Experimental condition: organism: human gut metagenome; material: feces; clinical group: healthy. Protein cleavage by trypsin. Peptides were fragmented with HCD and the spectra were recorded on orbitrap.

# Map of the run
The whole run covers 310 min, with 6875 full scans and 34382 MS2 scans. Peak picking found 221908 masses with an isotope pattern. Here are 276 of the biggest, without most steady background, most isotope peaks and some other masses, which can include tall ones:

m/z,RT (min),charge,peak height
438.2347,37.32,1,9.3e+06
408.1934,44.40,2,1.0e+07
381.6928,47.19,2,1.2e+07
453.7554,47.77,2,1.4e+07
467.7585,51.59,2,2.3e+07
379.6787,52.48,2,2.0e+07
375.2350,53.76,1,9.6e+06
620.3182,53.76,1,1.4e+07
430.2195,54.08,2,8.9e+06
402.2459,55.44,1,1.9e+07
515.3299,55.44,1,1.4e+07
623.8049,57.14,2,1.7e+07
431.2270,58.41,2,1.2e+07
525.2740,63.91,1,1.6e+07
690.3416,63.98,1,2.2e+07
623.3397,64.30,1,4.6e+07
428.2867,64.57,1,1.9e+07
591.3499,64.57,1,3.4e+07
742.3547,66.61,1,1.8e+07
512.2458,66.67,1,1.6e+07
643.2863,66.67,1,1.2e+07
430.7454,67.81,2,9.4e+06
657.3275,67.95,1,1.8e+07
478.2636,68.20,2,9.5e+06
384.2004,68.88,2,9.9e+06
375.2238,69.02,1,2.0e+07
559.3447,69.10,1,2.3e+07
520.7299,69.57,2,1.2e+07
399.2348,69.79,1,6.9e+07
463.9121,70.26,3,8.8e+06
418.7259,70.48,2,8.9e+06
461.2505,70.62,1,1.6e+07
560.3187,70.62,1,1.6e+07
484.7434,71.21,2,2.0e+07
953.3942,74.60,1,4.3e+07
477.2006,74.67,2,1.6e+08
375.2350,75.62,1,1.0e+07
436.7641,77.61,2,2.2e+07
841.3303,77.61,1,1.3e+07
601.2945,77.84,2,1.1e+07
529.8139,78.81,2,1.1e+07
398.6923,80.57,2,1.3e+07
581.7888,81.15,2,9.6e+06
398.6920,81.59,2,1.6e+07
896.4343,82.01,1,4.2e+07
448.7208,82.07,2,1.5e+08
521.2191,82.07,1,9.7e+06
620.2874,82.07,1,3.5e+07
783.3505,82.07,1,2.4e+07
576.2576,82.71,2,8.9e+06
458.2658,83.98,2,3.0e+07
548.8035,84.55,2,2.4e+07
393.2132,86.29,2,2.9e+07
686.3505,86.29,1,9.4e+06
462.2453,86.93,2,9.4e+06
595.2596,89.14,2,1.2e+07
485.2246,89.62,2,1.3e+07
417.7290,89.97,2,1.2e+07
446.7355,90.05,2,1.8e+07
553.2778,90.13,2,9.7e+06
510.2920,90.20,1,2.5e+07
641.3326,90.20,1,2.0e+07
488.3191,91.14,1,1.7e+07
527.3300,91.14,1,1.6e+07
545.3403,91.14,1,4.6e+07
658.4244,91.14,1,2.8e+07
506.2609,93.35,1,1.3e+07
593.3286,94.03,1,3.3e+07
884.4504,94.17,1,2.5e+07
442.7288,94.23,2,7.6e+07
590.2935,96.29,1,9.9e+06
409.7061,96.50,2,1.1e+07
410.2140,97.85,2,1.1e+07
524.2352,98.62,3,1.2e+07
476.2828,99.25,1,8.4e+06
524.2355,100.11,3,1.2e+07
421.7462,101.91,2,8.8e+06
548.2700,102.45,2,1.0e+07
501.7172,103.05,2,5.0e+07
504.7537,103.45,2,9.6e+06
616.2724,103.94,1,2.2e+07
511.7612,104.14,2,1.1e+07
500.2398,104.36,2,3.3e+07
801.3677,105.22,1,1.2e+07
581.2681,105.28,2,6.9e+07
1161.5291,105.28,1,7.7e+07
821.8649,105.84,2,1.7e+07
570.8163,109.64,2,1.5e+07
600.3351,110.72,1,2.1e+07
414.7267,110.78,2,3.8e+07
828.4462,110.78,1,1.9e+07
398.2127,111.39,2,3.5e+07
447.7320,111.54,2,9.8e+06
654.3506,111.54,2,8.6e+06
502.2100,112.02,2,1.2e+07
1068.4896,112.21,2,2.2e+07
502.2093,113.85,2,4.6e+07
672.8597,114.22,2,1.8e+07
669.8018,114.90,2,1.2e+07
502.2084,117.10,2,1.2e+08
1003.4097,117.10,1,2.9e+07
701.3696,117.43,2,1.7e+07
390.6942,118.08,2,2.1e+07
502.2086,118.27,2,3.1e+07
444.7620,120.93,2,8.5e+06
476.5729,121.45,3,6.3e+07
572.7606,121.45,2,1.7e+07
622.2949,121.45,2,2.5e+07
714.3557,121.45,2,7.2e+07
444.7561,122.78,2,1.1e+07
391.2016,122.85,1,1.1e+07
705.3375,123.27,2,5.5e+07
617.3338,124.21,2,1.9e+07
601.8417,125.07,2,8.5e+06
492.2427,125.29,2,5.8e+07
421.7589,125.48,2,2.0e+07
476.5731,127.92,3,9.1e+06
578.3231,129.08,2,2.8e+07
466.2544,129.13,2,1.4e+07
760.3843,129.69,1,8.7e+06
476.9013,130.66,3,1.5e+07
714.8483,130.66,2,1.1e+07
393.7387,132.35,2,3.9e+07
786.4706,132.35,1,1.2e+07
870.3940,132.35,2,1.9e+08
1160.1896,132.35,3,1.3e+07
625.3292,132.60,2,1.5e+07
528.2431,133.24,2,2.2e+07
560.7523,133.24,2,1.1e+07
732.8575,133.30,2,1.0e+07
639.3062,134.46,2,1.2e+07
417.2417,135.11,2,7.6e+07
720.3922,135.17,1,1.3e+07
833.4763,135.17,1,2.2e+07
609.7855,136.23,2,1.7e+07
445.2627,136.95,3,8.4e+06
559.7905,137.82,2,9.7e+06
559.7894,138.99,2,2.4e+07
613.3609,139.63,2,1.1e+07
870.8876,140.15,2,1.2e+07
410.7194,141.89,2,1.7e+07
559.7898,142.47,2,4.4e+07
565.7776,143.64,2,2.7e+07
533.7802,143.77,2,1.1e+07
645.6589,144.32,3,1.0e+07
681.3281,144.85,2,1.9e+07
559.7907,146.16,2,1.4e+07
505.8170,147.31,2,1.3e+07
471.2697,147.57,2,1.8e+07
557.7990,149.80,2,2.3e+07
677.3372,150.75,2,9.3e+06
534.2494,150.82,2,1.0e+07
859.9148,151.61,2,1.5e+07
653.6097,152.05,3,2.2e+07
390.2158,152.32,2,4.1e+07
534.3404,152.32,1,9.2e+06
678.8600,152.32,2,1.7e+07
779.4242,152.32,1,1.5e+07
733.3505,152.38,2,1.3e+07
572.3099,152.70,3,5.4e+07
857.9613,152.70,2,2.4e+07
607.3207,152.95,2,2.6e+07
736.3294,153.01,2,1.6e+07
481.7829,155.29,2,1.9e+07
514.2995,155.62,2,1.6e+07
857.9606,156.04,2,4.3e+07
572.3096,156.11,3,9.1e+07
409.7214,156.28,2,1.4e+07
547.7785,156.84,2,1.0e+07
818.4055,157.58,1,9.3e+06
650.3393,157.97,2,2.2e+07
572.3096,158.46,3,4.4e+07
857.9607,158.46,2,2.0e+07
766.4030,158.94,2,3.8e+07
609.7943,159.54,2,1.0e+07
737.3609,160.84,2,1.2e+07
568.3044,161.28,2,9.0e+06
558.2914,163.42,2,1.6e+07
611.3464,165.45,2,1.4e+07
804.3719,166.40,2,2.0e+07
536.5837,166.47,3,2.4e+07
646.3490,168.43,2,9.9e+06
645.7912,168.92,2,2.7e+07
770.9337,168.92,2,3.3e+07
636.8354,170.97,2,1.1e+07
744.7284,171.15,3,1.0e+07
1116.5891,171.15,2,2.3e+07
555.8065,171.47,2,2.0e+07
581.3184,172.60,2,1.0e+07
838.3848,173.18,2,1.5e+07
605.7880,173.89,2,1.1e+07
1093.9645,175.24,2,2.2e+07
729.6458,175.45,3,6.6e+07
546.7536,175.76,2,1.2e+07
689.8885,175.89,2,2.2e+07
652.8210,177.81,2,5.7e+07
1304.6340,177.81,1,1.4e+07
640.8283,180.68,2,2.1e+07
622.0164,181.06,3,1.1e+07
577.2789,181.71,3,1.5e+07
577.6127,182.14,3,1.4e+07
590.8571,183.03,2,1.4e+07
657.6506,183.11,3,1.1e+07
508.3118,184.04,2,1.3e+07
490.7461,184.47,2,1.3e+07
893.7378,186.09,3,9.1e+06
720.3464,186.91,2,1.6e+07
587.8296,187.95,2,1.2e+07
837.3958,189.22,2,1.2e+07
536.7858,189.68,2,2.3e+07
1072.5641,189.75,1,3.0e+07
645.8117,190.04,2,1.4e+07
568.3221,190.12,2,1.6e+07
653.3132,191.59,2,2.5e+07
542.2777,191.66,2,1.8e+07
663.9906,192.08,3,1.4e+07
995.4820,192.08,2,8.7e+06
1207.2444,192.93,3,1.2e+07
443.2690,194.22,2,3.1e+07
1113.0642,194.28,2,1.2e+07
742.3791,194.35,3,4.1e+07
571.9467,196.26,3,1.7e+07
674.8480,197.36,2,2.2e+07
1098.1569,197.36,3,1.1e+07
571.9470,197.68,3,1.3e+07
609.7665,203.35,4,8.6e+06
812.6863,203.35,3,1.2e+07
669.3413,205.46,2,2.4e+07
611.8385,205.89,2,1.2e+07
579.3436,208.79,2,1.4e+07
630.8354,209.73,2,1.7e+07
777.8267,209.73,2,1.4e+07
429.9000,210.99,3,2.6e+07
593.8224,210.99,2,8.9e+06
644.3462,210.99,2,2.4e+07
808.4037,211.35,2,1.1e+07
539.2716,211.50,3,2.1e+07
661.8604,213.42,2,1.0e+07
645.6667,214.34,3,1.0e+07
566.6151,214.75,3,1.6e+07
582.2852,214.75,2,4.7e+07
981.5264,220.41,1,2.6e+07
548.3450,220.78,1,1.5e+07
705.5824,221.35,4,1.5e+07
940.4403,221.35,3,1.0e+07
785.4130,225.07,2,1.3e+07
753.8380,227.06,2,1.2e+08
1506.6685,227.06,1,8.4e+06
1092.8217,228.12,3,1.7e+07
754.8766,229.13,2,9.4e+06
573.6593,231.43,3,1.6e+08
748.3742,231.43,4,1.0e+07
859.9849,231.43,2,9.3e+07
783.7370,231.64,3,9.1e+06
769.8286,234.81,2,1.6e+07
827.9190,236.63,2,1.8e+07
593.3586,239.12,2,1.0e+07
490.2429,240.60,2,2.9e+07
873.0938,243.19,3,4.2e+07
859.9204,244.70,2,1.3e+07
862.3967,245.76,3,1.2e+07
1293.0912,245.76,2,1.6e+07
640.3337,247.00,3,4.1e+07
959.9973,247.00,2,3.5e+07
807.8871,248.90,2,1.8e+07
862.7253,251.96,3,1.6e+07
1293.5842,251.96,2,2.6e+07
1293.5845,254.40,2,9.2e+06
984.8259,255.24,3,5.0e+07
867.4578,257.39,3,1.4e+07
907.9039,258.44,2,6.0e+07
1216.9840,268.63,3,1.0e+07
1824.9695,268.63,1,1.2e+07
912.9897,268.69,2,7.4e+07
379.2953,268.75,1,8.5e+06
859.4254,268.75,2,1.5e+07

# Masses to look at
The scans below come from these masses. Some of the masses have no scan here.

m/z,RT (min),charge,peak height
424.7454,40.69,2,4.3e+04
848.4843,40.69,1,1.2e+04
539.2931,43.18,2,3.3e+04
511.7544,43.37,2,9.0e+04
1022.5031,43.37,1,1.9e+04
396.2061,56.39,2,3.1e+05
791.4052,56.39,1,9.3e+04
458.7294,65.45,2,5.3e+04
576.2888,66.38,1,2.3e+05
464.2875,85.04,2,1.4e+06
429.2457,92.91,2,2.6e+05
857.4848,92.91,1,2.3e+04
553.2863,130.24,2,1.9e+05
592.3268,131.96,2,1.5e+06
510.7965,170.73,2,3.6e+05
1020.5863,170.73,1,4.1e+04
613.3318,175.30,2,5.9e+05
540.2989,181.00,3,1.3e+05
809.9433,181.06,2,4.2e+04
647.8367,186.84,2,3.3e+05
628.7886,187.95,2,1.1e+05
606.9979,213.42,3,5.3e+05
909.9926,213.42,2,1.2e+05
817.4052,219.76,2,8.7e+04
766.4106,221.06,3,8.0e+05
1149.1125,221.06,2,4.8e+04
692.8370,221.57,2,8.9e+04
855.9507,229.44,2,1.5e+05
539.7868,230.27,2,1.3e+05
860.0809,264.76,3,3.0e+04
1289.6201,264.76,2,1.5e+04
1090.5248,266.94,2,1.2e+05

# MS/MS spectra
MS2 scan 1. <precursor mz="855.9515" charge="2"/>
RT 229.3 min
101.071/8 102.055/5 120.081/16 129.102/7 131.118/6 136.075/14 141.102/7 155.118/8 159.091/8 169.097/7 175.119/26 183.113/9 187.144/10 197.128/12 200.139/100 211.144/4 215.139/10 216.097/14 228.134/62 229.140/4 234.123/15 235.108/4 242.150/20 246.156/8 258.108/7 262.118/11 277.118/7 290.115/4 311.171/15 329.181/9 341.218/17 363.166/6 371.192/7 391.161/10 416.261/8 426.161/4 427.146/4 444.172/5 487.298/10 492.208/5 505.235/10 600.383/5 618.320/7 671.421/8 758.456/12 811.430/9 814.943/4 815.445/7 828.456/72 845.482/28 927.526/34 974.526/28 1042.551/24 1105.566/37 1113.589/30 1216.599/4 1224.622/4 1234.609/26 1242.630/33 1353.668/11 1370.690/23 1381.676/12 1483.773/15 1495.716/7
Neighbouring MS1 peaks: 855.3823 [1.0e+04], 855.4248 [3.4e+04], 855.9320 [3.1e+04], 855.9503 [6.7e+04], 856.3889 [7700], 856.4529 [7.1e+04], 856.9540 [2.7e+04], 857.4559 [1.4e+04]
Matches:
1. NILQEADVPLLSNER (prob. 0.99)
Peaks accounted for:
101.071  imm. Q
102.055  imm. E
175.119  y1
197.128  internal VP
200.139  a2
211.144  internal PL
228.134  b2
229.140  b2 isotope
242.150  internal LQ
258.108  internal QE
341.218  b3
371.192  internal LQE
444.172  internal QEAD
505.235  y4
618.320  y5
811.430  y7-NH3
828.456  y7
927.526  y8
1042.551  y9
1113.589  y10
1224.622  y11-H2O
1242.630  y11
1353.668  y12-NH3
1370.690  y12
1483.773  y13

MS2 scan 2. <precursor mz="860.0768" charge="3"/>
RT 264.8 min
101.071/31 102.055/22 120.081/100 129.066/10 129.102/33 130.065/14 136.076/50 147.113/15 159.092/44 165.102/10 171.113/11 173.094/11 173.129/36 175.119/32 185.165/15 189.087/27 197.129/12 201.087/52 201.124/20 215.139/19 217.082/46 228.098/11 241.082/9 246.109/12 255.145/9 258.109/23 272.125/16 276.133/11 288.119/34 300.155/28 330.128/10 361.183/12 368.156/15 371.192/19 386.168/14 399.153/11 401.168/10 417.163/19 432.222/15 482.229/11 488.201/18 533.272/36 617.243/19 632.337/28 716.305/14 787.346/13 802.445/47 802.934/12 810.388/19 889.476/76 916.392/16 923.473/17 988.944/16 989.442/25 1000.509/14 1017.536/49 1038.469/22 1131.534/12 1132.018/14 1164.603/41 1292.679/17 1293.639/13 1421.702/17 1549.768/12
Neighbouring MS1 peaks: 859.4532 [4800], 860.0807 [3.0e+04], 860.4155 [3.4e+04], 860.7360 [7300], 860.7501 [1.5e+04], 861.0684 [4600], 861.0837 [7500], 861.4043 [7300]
Matches:
1. SEAEAEVAEIQEQFQSGLVTAGER (prob. 0.99)
Peaks accounted for:
101.071  imm. Q
102.055  imm. E
120.081  imm. F
129.066  internal AG
171.113  internal VA
173.094  internal TA
173.129  internal VT-CO
175.119  y1
189.087  a2
201.087  internal EA
201.124  internal VT
217.082  b2
258.109  internal QE
272.125  internal AEA
276.133  internal QF
288.119  b3
300.155  internal AEV
330.128  internal EAE
361.183  y3
368.156  internal QEQ-H2O
371.192  internal EIQ
386.168  internal QEQ
399.153  b4-H2O
401.168  internal EAEA
417.163  b4
432.222  y4
488.201  b5
533.272  y5
617.243  b6
632.337  y6
716.305  b7
787.346  b8
802.445  y8
889.476  y9
916.392  b9
1000.509  y10-NH3
1017.536  y10
1164.603  y11
1421.702  y13
1549.768  y14

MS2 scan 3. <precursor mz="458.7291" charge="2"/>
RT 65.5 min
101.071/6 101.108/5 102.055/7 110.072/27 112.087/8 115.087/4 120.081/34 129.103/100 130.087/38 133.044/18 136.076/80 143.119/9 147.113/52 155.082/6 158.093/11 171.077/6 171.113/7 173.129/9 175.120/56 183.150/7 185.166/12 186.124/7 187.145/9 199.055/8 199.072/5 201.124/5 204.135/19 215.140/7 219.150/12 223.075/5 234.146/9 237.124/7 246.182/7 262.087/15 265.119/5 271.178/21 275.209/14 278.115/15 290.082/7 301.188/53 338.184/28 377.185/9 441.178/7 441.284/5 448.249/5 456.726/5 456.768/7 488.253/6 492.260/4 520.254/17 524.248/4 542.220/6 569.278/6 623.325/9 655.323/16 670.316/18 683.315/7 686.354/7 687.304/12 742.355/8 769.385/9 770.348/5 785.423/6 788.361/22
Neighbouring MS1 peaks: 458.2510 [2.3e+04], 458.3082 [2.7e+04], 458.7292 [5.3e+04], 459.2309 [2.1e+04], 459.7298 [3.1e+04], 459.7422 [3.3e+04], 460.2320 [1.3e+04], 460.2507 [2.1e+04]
Matches:
1. REFSYSK (prob. 0.80)
2. something unlisted (prob. 0.20)
Peaks accounted for:
101.108  imm. K
102.055  imm. E
112.087  imm. R-NH3
120.081  imm. F
129.103  y1-H2O
130.087  y1-NH3
136.076  imm. Y
147.113  y1
234.146  y2
492.260  a4
520.254  b4
655.323  a5
683.315  b5
742.355  a6
770.348  b6

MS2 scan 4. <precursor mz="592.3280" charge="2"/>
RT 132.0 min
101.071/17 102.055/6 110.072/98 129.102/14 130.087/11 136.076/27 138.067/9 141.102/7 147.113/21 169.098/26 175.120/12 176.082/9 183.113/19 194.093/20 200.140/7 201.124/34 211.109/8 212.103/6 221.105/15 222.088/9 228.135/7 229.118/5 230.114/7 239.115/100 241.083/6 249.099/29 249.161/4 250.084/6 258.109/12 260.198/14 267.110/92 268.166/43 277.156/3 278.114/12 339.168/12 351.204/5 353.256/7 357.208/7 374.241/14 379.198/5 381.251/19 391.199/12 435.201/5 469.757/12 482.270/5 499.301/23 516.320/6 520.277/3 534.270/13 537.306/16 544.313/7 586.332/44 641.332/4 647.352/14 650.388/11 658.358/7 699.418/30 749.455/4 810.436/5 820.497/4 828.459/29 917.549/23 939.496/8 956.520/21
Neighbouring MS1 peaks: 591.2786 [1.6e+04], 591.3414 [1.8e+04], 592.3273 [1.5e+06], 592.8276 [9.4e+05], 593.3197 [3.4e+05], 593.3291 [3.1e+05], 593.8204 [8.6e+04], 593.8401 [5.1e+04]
Matches:
1. HEPAVLYNLK (prob. 0.99)
Peaks accounted for:
102.055  imm. E
110.072  imm. H
129.102  y1-H2O
130.087  y1-NH3
136.076  imm. Y
141.102  internal PA-CO
147.113  y1
169.098  internal PA
200.140  internal NL-CO
228.135  internal NL
239.115  a2
249.099  b2-H2O
249.161  internal LY-CO
260.198  y2
267.110  b2
268.166  internal PAV
277.156  internal LY
278.114  internal YN
374.241  y3
381.251  internal PAVL
391.199  internal LYN
435.201  b4
520.277  y4-NH3
534.270  b5
537.306  y4
544.313  internal PAVLY
647.352  b6
650.388  y5
658.358  internal PAVLYN
749.455  y6
820.497  y7
917.549  y8

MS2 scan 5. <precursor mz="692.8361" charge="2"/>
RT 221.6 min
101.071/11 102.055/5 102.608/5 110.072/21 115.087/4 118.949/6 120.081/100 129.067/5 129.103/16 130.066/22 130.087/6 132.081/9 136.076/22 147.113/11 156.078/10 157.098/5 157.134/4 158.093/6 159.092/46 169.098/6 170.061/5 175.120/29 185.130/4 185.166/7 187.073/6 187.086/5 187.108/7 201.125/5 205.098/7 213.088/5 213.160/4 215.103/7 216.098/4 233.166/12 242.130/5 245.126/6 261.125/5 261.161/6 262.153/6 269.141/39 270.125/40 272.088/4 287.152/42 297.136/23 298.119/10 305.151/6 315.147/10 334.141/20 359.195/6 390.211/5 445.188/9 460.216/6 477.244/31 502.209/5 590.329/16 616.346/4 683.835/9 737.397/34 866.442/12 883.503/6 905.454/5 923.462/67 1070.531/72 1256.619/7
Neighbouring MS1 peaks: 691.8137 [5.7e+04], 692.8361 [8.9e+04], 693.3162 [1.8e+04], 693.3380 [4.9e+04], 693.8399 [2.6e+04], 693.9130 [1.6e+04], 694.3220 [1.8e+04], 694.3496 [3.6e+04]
Matches:
1. QWFGEFISQSR (prob. 0.99)
Peaks accounted for:
101.071  a1
102.055  imm. E
120.081  imm. F
158.093  y1-NH3
159.092  imm. W
175.120  y1
187.073  internal GE
201.125  internal IS
205.098  internal FG
216.098  internal SQ
233.166  internal FI-CO
245.126  y2-NH3
261.161  internal FI
262.153  y2
287.152  a2
297.136  b2-H2O
298.119  b2-NH3
315.147  b2
334.141  internal FGE
390.211  y3
445.188  b3-NH3
460.216  y4-NH3
477.244  y4
502.209  b4-NH3
590.329  y5
683.835  prec-H2O 2+
737.397  y6
866.442  y7
905.454  y8-H2O
923.462  y8
1070.531  y9
1256.619  y10

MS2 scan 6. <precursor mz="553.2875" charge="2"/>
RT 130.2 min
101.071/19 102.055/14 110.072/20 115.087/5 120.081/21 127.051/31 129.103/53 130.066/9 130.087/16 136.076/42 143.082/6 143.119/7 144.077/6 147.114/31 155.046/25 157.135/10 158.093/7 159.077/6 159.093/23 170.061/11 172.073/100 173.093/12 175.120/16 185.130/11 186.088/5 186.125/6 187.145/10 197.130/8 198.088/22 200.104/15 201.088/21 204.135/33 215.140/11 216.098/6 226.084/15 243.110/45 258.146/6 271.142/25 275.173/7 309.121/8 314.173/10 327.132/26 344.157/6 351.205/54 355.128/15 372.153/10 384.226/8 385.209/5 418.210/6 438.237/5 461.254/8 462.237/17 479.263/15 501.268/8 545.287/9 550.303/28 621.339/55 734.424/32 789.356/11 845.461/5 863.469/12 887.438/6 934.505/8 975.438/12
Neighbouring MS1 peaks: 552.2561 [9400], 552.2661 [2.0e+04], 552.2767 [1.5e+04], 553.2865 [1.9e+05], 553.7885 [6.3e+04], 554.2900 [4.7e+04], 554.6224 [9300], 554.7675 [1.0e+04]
Matches:
1. GNAEIAAQFGK (prob. 0.99)
Peaks accounted for:
101.071  imm. Q
102.055  imm. E
115.087  internal AA-CO
120.081  imm. F
129.103  y1-H2O
130.087  y1-NH3
143.082  internal AA
144.077  a2
147.114  y1
155.046  b2-NH3
157.135  internal IA-CO
158.093  internal NA-CO
172.073  b2
173.093  internal AE-CO
185.130  internal IA
186.088  internal NA
186.125  y2-H2O
200.104  internal AQ
201.088  internal AE
204.135  y2
226.084  b3-NH3
243.110  b3
271.142  internal AAQ
314.173  internal AEI
344.157  a4
351.205  y3
355.128  b4-NH3
372.153  b4
384.226  internal IAAQ
385.209  internal AEIA
418.210  internal AAQF
461.254  y4-H2O
462.237  y4-NH3
479.263  y4
550.303  y5
621.339  y6
734.424  y7
845.461  y8-H2O
863.469  y8
934.505  y9

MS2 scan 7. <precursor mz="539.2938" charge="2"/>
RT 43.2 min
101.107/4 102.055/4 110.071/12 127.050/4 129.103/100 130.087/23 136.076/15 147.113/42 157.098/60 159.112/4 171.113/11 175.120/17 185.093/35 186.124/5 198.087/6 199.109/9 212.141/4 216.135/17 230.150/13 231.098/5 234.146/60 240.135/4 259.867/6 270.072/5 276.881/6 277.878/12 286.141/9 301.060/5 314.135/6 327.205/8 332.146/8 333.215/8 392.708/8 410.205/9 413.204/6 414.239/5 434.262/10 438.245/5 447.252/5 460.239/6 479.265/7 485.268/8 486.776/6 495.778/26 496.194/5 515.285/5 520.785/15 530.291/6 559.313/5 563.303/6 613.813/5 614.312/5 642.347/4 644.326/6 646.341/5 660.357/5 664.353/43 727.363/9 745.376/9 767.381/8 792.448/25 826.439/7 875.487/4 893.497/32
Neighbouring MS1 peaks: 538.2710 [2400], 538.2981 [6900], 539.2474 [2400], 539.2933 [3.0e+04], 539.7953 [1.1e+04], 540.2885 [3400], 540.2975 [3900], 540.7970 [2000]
Matches:
1. SPTKTETVSK (prob. 0.99)
Peaks accounted for:
101.107  imm. K
102.055  imm. E
129.103  y1-H2O
130.087  y1-NH3
147.113  y1
157.098  a2
171.113  internal PT-CO
185.093  b2
199.109  internal PT
212.141  internal TK-H2O
216.135  y2-H2O
230.150  internal TK
231.098  internal TE
234.146  y2
286.141  b3
314.135  internal TET-H2O
327.205  internal PTK
332.146  internal TET
333.215  y3
414.239  b4
434.262  y4
438.245  y8-H2O 2+
447.252  y8 2+
460.239  internal TKTE
486.776  y9-H2O 2+
495.778  y9 2+
515.285  b5
530.291  prec-H2O 2+
563.303  y5
644.326  b6
646.341  y6-H2O
664.353  y6
727.363  b7-H2O
745.376  b7
792.448  y7
826.439  b8-H2O
875.487  y8-H2O
893.497  y8

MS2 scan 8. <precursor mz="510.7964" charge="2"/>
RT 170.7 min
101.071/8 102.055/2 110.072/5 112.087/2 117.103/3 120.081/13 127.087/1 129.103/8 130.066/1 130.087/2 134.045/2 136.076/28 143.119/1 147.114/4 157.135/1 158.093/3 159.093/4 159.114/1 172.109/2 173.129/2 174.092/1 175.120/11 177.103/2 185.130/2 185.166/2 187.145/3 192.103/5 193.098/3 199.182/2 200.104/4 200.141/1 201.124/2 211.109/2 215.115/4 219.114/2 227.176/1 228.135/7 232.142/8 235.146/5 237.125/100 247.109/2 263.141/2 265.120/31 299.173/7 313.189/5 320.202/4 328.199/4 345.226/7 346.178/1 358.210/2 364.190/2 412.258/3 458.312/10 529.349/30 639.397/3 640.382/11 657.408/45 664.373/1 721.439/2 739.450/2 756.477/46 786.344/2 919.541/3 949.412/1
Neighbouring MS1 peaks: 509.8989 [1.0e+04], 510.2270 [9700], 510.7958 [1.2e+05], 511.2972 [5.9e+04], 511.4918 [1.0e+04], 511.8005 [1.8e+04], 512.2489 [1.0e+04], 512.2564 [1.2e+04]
Matches:
1. TYVQALIGR (prob. 0.99)
Peaks accounted for:
101.071  imm. Q
112.087  imm. R-NH3
136.076  imm. Y
157.135  internal AL-CO
158.093  y1-NH3
172.109  internal QA-CO
175.120  y1
185.130  internal AL
199.182  internal LI-CO
200.104  internal QA
200.141  internal VQ-CO
215.115  y2-NH3
227.176  internal LI
228.135  internal VQ
232.142  y2
235.146  internal YV-CO
237.125  a2
247.109  b2-H2O
263.141  internal YV
265.120  b2
299.173  internal VQA
313.189  internal QAL
328.199  y3-NH3
345.226  y3
346.178  b3-H2O
364.190  b3
412.258  internal VQAL
458.312  y4
529.349  y5
640.382  y6-NH3
657.408  y6
739.450  y7-NH3
756.477  y7
919.541  y8

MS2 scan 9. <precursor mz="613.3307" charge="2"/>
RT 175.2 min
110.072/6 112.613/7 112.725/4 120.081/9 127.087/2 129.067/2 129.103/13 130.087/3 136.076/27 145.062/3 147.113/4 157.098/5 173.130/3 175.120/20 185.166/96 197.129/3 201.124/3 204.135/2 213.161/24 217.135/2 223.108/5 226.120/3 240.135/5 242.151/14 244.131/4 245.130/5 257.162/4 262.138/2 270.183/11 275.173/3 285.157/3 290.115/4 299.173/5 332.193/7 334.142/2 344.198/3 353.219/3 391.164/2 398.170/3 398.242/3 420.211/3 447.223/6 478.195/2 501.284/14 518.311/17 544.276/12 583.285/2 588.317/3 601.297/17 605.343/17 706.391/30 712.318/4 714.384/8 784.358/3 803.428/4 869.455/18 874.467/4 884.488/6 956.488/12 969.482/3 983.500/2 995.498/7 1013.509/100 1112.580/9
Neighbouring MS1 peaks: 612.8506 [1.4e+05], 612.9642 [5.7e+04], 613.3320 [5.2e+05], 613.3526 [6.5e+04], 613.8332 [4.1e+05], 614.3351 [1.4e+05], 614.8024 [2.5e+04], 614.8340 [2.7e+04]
Matches:
1. LVGSYTSPFVR (prob. 0.99)
Peaks accounted for:
120.081  imm. F
129.103  internal VG-CO
136.076  imm. Y
145.062  internal GS
157.098  internal VG
175.120  y1
185.166  a2
213.161  b2
217.135  internal PF-CO
226.120  internal VGS-H2O
244.131  internal VGS
245.130  internal PF
257.162  y2-NH3
270.183  b3
344.198  internal PFV
501.284  y4-NH3
518.311  y4
588.317  y5-NH3
605.343  y5
706.391  y6
869.455  y7
956.488  y8
995.498  y9-H2O
1013.509  y9
1112.580  y10

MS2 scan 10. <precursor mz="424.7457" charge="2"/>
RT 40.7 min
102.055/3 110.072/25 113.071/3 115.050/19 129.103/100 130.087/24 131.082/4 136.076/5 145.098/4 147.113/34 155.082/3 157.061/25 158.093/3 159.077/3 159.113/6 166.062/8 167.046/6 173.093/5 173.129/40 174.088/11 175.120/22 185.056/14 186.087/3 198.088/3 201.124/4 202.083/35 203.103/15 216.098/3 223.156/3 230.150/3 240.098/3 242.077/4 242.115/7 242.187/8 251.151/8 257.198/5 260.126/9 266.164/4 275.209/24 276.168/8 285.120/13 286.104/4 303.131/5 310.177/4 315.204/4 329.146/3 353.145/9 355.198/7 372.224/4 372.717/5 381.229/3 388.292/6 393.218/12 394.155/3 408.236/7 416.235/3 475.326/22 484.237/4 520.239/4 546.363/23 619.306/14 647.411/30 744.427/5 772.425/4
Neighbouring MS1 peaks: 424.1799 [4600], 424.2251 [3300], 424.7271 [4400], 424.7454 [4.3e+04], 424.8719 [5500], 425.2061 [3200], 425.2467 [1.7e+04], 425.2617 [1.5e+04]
Matches:
1. SNTASLKK (prob. 0.99)
Peaks accounted for:
129.103  y1-H2O
130.087  y1-NH3
147.113  y1
174.088  a2
185.056  b2-NH3
202.083  b2
242.115  internal TAS-H2O
257.198  y2-H2O
260.126  internal TAS
275.209  y2
285.120  b3-H2O
286.104  b3-NH3
303.131  b3
315.204  y6-H2O 2+
372.224  y7-H2O 2+
372.717  y7-NH3 2+
381.229  y7 2+
388.292  y3
416.235  prec-NH3 2+
475.326  y4
546.363  y5
647.411  y6
744.427  y7-NH3

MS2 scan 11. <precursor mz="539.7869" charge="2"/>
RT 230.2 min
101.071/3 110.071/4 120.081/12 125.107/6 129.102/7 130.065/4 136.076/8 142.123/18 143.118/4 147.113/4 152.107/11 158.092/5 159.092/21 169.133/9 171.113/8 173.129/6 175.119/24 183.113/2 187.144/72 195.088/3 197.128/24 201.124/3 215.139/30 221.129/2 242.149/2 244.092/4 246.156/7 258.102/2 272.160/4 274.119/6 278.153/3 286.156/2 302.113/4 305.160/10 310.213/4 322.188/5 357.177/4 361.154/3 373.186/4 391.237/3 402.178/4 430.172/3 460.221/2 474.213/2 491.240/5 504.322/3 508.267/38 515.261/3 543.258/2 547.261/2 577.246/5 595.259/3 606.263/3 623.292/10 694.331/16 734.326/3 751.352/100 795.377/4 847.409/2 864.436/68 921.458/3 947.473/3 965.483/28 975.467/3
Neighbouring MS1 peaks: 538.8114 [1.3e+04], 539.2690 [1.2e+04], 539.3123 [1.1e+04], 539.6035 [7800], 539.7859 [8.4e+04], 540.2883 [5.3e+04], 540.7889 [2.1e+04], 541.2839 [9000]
Matches:
1. LTLGADWFR (prob. 0.99)
Peaks accounted for:
120.081  imm. F
143.118  internal LG-CO
158.092  y1-NH3
159.092  imm. W
171.113  internal LG
175.119  y1
187.144  a2
197.128  b2-H2O
215.139  b2
242.149  internal LGA
244.092  internal GAD
272.160  internal TLG
274.119  internal DW-CO
302.113  internal DW
305.160  y2-NH3
310.213  b3-H2O
322.188  y2
357.177  internal LGAD
430.172  internal GADW
491.240  y3-NH3
508.267  y3
606.263  y4-NH3
623.292  y4
694.331  y5
734.326  y6-NH3
751.352  y6
847.409  y7-NH3
864.436  y7
947.473  y8-H2O
965.483  y8

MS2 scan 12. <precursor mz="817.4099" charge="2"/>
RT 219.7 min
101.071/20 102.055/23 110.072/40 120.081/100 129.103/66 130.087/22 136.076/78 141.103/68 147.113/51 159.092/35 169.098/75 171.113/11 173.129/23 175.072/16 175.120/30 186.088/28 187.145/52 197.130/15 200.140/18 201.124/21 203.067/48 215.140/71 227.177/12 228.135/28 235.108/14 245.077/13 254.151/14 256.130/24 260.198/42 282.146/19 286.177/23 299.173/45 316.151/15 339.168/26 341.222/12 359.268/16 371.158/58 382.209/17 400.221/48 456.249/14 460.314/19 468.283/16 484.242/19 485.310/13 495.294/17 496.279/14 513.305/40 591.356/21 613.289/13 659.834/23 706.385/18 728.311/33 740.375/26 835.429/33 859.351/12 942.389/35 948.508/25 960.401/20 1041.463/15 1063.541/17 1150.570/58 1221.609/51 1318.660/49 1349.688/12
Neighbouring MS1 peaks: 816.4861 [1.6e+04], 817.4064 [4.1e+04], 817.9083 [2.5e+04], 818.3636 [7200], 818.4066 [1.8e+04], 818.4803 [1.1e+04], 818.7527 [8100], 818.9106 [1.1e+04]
Matches:
1. SDIPASDIEDMTVLK (prob. 0.99)
Peaks accounted for:
102.055  imm. E
129.103  y1-H2O
130.087  y1-NH3
147.113  y1
175.072  a2
203.067  b2
256.130  internal PAS
260.198  y2
316.151  b3
359.268  y3
371.158  internal PASD
456.249  a5
460.314  y4
484.242  b5
591.356  y5
613.289  internal PASDIE
659.834  y12 2+
706.385  y6
835.429  y7
948.508  y8
1063.541  y9
1150.570  y10
1221.609  y11
1318.660  y12

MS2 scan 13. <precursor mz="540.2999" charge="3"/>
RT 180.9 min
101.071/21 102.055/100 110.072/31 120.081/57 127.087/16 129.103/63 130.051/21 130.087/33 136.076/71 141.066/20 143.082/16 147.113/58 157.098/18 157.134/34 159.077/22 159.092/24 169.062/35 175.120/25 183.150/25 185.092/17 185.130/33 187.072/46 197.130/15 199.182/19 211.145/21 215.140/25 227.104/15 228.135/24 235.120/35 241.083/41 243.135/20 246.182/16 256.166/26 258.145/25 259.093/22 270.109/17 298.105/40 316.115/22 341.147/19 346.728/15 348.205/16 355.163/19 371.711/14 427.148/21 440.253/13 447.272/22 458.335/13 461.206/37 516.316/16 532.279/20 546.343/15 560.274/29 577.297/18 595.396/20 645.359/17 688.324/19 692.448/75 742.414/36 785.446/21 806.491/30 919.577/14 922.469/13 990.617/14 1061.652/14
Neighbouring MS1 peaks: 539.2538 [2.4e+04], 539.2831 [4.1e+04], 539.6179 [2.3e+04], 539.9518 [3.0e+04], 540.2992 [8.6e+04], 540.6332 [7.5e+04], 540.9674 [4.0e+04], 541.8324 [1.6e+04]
Matches:
1. EGEELAALNPHIVVK (prob. 0.99)
Peaks accounted for:
102.055  a1
110.072  imm. H
129.103  y1-H2O
130.087  y1-NH3
147.113  y1
159.077  a2
169.062  b2-H2O
187.072  b2
246.182  y2
256.166  internal LAA
298.105  b3-H2O
316.115  b3
346.728  y6 2+
348.205  internal PHI
427.148  b4-H2O
447.272  internal PHIV
458.335  y4
546.343  internal PHIVV
595.396  y5
692.448  y6
806.491  y7
919.577  y8
990.617  y9
1061.652  y10

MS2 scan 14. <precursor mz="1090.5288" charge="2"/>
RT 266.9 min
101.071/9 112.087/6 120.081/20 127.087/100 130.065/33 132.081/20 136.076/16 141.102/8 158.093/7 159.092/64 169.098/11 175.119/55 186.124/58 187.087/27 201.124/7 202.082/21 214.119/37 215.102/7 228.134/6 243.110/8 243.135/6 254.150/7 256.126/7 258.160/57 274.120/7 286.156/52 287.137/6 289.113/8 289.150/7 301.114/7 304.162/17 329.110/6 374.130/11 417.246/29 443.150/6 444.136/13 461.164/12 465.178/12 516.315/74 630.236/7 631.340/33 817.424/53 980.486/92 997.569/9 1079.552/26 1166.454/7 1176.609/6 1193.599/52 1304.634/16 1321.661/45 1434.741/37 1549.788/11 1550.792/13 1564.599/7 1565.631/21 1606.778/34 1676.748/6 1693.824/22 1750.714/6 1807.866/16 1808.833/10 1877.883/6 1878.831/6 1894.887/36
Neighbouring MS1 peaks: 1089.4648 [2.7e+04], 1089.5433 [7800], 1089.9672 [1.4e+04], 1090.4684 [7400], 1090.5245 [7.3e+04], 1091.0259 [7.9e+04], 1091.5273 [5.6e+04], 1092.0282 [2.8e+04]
Matches:
1. VWSNSGDLQNVYWDVLER (prob. 0.99)
Peaks accounted for:
101.071  imm. Q
112.087  imm. R-NH3
136.076  imm. Y
158.093  y1-NH3
159.092  imm. W
175.119  y1
186.124  internal NV-CO
202.082  internal SN
214.119  internal NV
215.102  internal DV
243.110  internal QN
243.135  internal LE
258.160  a2
274.120  internal WS
286.156  b2
287.137  y2-NH3
289.113  internal SNS
304.162  y2
374.130  internal NSGD
417.246  y3
465.178  internal YWD
516.315  y4
631.340  y5
817.424  y6
980.486  y7
1079.552  y8
1193.599  y9
1304.634  y10-NH3
1321.661  y10
1434.741  y11
1606.778  y13
1693.824  y14
1807.866  y15
1877.883  y16-NH3
1894.887  y16

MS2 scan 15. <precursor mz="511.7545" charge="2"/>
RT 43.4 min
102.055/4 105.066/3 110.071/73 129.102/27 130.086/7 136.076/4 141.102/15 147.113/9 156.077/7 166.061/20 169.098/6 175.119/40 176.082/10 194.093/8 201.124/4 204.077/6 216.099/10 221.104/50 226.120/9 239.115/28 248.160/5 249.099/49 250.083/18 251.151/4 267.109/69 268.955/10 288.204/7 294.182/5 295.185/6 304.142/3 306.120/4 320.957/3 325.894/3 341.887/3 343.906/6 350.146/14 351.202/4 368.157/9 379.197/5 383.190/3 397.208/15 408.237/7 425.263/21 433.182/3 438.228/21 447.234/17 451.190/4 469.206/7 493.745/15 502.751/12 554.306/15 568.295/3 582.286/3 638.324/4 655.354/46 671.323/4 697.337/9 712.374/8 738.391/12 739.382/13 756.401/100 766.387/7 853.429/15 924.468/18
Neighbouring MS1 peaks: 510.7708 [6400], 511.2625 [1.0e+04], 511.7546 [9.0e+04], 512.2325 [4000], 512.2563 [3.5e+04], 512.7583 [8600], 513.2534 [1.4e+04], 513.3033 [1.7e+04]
Matches:
1. EHTTEHLR (prob. 0.99)
Peaks accounted for:
102.055  a1
110.071  imm. H
175.119  y1
239.115  a2
249.099  b2-H2O
251.151  internal HL
267.109  b2
288.204  y2
350.146  b3-H2O
368.157  b3
408.237  y3-NH3
425.263  y3
438.228  y7-H2O 2+
447.234  y7 2+
451.190  b4-H2O
469.206  b4
502.751  prec-H2O 2+
554.306  y4
638.324  y5-NH3
655.354  y5
738.391  y6-H2O
739.382  y6-NH3
756.401  y6

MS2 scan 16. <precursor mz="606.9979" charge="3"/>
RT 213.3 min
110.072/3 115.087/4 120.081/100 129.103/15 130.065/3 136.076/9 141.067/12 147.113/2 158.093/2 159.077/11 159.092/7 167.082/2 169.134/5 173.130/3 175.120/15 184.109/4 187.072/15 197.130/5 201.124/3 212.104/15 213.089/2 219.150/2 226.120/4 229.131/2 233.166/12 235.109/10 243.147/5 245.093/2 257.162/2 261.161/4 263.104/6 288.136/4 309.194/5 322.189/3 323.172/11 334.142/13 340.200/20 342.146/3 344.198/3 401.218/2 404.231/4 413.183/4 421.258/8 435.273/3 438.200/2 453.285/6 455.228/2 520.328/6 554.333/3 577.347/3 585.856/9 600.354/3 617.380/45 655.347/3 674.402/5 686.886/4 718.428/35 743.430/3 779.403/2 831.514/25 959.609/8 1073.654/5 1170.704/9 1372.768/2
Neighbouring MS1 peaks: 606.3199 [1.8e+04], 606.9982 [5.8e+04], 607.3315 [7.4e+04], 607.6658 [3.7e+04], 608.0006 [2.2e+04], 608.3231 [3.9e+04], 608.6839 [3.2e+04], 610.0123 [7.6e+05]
Matches:
1. ADFLSDPNKITPVFVR (prob. 0.99)
Peaks accounted for:
120.081  imm. F
158.093  y1-NH3
159.077  a2
169.134  internal PV-CO
173.130  internal LS-CO
175.120  y1
184.109  internal PN-CO
187.072  b2
197.130  internal PV
201.124  internal LS
212.104  internal PN
213.089  internal DP
233.166  internal FL-CO
235.109  internal DF-CO
243.147  internal NK
257.162  y2-NH3
261.161  internal FL
263.104  internal DF
309.194  y5 2+
334.142  b3
340.200  internal PNK
344.198  internal PVF
404.231  y3-NH3
421.258  y3
453.285  internal PNKI
455.228  internal DPNK
520.328  y4
554.333  internal PNKIT
577.347  y10-NH3 2+
585.856  y10 2+
600.354  y5-NH3
617.380  y5
686.886  y12 2+
718.428  y6
743.430  y13 2+
831.514  y7
959.609  y8
1073.654  y9
1170.704  y10
1372.768  y12

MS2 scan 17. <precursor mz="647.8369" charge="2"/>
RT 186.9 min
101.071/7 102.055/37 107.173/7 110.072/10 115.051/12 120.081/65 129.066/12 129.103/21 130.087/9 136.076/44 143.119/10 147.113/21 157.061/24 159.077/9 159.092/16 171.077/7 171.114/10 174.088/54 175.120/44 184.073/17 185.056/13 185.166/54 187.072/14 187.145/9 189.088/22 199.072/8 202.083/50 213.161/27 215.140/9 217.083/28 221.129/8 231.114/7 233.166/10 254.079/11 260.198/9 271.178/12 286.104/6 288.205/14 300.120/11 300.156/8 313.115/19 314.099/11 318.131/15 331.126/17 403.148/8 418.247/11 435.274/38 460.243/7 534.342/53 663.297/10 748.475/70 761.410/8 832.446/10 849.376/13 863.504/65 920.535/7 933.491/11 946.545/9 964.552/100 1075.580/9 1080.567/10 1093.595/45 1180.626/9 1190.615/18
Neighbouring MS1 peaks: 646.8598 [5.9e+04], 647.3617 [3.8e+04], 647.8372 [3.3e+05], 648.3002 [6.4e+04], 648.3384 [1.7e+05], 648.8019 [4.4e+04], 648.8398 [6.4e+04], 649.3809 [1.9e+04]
Matches:
1. NSETDTIVFIR (prob. 0.99)
Peaks accounted for:
102.055  imm. E
120.081  imm. F
174.088  a2
175.120  y1
184.073  b2-H2O
185.056  b2-NH3
185.166  internal IV-CO
187.145  internal TI-CO
189.088  internal SE-CO
199.072  internal SE-H2O
202.083  b2
213.161  internal IV
215.140  internal TI
217.083  internal SE
271.178  y2-NH3
288.205  y2
300.120  internal SET-H2O
313.115  b3-H2O
314.099  b3-NH3
318.131  internal SET
331.126  b3
418.247  y3-NH3
435.274  y3
534.342  y4
748.475  y6
863.504  y7
946.545  y8-H2O
964.552  y8
1075.580  y9-H2O
1093.595  y9
1180.626  y10

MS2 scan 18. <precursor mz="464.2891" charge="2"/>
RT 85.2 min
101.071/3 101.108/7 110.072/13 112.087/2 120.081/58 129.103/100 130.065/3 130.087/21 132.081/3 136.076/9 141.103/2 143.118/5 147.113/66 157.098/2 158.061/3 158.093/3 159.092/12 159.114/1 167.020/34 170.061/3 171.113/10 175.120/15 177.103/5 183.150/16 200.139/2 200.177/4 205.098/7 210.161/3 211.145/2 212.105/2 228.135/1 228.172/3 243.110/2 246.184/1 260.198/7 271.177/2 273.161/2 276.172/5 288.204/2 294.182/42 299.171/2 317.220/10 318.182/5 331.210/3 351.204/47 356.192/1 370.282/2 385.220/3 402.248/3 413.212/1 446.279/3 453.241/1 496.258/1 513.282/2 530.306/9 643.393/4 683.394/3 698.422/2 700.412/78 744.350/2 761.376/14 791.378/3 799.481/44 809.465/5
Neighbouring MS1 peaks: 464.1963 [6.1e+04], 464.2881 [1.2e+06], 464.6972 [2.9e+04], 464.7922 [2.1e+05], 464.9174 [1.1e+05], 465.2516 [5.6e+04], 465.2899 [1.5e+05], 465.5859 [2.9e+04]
Matches:
1. KVGIQNLR (prob. 0.99)
Peaks accounted for:
101.071  imm. Q
101.108  a1
112.087  imm. R-NH3
158.093  y1-NH3
175.120  y1
200.177  a2
210.161  b2-H2O
211.145  b2-NH3
228.172  b2
271.177  y2-NH3
288.204  y2
299.171  internal GIQ
356.192  internal IQN
385.220  y3-NH3
402.248  y3
413.212  internal GIQN
513.282  y4-NH3
530.306  y4
643.393  y5
700.412  y6
799.481  y7

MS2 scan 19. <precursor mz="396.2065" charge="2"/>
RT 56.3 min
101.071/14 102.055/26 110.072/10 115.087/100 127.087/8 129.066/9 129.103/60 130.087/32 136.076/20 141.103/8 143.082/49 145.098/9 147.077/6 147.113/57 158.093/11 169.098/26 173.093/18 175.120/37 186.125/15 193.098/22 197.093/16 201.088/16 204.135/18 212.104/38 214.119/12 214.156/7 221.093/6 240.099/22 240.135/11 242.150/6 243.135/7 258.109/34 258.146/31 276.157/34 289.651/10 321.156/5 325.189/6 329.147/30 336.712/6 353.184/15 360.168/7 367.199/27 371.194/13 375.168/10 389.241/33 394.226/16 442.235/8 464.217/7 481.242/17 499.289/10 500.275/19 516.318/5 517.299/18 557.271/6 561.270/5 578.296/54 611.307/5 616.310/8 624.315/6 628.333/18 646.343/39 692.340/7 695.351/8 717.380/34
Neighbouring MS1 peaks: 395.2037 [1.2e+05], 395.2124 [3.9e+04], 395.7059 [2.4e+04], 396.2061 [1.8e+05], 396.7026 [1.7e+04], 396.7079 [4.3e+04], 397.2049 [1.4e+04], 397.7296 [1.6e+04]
Matches:
1. VNPNYGK (prob. 0.95)
Peaks accounted for:
129.103  y1-H2O
130.087  y1-NH3
136.076  imm. Y
147.113  y1
186.125  a2
197.093  b2-NH3
204.135  y2
214.119  b2
289.651  y5 2+
367.199  y3
375.168  internal PNY
464.217  y4-NH3
481.242  y4
561.270  y5-NH3
578.296  y5
692.340  y6

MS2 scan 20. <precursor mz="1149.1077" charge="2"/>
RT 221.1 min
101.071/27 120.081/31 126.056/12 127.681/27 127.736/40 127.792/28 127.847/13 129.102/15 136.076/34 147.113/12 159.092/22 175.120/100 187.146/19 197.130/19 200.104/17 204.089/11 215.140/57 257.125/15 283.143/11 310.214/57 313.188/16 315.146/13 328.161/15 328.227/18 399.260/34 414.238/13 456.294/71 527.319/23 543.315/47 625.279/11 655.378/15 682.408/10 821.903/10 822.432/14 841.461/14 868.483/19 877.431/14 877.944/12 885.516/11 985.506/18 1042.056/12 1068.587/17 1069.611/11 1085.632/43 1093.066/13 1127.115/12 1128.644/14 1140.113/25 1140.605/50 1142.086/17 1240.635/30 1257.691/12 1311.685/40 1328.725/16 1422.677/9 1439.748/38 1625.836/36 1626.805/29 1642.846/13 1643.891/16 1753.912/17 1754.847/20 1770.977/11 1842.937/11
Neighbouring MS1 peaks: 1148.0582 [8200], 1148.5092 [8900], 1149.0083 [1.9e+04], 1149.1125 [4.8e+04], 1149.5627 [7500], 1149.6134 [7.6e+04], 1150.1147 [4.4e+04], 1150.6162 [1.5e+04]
Matches:
1. ITLAQQWQAGDSIWSRPAIR (prob. 0.99)
Peaks accounted for:
101.071  imm. Q
159.092  imm. W
175.120  y1
187.146  a2
197.130  b2-H2O
200.104  internal AQ
215.140  b2
257.125  internal QQ
310.214  b3-H2O
313.188  internal LAQ
315.146  internal QW
328.161  internal AQQ
328.227  b3
399.260  b4
414.238  internal TLAQ
456.294  y4
527.319  b5
655.378  b6
682.408  y6-NH3
841.461  b7
868.483  y7-NH3
877.431  y15-NH3 2+
885.516  y7
985.506  y17 2+
1042.056  y18 2+
1068.587  y9-NH3
1085.632  y9
1140.113  prec-H2O 2+
1140.605  prec-NH3 2+
1240.635  y11-NH3
1257.691  y11
1311.685  y12-NH3
1328.725  y12
1439.748  y13-NH3
1625.836  y14-NH3
1642.846  y14
1753.912  y15-NH3

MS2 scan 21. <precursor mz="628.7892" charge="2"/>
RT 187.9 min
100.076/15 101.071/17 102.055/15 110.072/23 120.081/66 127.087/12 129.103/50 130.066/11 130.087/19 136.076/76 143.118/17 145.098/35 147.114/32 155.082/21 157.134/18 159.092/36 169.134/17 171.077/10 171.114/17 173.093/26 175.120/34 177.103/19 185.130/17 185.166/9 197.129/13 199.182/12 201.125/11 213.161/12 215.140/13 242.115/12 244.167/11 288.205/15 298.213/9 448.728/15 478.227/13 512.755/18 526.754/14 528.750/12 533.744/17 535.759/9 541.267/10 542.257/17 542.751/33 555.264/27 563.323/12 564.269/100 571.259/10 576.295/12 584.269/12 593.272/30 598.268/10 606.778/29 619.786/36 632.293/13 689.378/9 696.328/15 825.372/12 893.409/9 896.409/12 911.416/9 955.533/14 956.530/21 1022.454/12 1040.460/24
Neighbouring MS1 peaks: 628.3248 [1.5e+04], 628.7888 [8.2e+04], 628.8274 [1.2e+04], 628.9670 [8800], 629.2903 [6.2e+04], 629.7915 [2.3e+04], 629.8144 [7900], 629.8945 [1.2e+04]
Matches: none found

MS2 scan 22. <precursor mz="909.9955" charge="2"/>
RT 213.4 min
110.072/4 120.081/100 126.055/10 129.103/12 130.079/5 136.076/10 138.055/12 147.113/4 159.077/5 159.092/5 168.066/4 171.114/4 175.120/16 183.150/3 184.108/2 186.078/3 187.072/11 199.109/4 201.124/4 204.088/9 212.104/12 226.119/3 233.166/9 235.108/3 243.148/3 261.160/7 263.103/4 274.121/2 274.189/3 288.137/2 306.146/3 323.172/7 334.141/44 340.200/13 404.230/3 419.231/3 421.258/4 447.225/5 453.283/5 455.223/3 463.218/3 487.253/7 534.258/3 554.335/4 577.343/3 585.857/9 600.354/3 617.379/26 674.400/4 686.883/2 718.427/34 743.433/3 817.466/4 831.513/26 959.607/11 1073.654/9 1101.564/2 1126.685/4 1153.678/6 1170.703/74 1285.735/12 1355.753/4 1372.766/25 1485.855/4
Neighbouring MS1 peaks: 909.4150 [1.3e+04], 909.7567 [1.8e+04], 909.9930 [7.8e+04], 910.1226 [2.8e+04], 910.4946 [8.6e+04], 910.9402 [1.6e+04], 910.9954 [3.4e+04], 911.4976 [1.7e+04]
The same neutral mass as scan 16, at another charge and at about the same time. The peaks in common include that scan's y7, y8, y9, y10, y10 2+, y12, y12 2+ and y13 2+.
Matches:
1. ADFLSDPNKITPVFVR (prob. 0.99)
Peaks accounted for:
120.081  imm. F
159.077  a2
171.114  internal TP-CO
175.120  y1
184.108  internal PN-CO
187.072  b2
199.109  internal TP
201.124  internal LS
212.104  internal PN
233.166  internal FL-CO
235.108  internal DF-CO
243.148  internal NK
261.160  internal FL
263.103  internal DF
274.189  y2
306.146  a3
334.141  b3
340.200  internal PNK
404.230  y3-NH3
419.231  a4
421.258  y3
447.225  b4
453.283  internal PNKI
455.223  internal DPNK
463.218  internal DFLS
534.258  b5
554.335  internal PNKIT
577.343  y10-NH3 2+
585.857  y10 2+
600.354  y5-NH3
617.379  y5
686.883  y12 2+
718.427  y6
743.433  y13 2+
831.513  y7
959.607  y8
1073.654  y9
1101.564  b10
1153.678  y10-NH3
1170.703  y10
1285.735  y11
1372.766  y12
1485.855  y13

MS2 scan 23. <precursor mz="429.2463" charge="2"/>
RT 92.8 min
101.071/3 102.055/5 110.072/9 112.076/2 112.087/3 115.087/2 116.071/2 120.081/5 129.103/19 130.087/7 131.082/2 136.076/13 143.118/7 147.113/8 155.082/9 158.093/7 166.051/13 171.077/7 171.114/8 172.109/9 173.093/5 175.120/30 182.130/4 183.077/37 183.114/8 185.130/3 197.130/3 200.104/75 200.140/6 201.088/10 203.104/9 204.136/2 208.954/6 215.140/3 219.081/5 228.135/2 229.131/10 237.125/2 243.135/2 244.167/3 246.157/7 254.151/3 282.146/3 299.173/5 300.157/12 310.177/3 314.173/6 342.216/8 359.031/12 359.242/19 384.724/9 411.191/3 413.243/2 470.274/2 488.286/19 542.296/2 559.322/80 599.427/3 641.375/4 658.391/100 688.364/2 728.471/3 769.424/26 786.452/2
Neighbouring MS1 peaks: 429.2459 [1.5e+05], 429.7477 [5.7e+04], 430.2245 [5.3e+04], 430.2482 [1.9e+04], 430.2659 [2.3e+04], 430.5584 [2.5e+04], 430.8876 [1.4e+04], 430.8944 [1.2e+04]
Matches:
1. AQVAELAR (prob. 0.98)
Peaks accounted for:
101.071  imm. Q
102.055  imm. E
112.087  imm. R-NH3
143.118  internal VA-CO
158.093  y1-NH3
171.114  internal VA
172.109  a2
173.093  internal AE-CO
175.120  y1
183.077  b2-NH3
185.130  internal LA
200.104  b2
200.140  internal QV-CO
201.088  internal AE
215.140  internal EL-CO
228.135  internal QV
229.131  y2-NH3
243.135  internal EL
246.157  y2
282.146  b3-NH3
299.173  b3
300.157  internal VAE
314.173  internal AEL
342.216  y3-NH3
359.242  y3
384.724  y7-H2O 2+
413.243  internal VAEL
470.274  y4-H2O
488.286  y4
542.296  y5-NH3
559.322  y5
658.391  y6
769.424  y7-NH3
786.452  y7

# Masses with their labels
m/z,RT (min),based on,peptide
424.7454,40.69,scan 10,SNTASLKK
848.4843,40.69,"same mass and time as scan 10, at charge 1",SNTASLKK
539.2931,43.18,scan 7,SPTKTETVSK
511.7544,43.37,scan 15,EHTTEHLR
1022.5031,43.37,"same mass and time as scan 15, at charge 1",EHTTEHLR
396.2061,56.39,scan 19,VNPNYGK
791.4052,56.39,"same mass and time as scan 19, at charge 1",VNPNYGK
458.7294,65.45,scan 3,REFSYSK (uncertain)
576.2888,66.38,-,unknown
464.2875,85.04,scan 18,KVGIQNLR
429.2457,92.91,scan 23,AQVAELAR
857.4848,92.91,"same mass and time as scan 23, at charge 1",AQVAELAR
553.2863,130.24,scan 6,GNAEIAAQFGK
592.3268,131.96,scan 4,HEPAVLYNLK
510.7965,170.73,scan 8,TYVQALIGR
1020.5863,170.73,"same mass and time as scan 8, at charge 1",TYVQALIGR
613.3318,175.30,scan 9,LVGSYTSPFVR
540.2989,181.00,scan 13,EGEELAALNPHIVVK
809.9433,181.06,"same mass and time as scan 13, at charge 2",EGEELAALNPHIVVK
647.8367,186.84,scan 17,NSETDTIVFIR
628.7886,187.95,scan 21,unknown
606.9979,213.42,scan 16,ADFLSDPNKITPVFVR
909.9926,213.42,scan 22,ADFLSDPNKITPVFVR
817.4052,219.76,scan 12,SDIPASDIEDMTVLK
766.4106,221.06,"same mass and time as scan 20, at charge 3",ITLAQQWQAGDSIWSRPAIR
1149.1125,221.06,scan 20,ITLAQQWQAGDSIWSRPAIR
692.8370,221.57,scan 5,QWFGEFISQSR
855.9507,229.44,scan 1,NILQEADVPLLSNER
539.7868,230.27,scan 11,LTLGADWFR
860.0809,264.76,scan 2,SEAEAEVAEIQEQFQSGLVTAGER
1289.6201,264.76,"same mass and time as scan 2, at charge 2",SEAEAEVAEIQEQFQSGLVTAGER
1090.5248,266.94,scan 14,VWSNSGDLQNVYWDVLER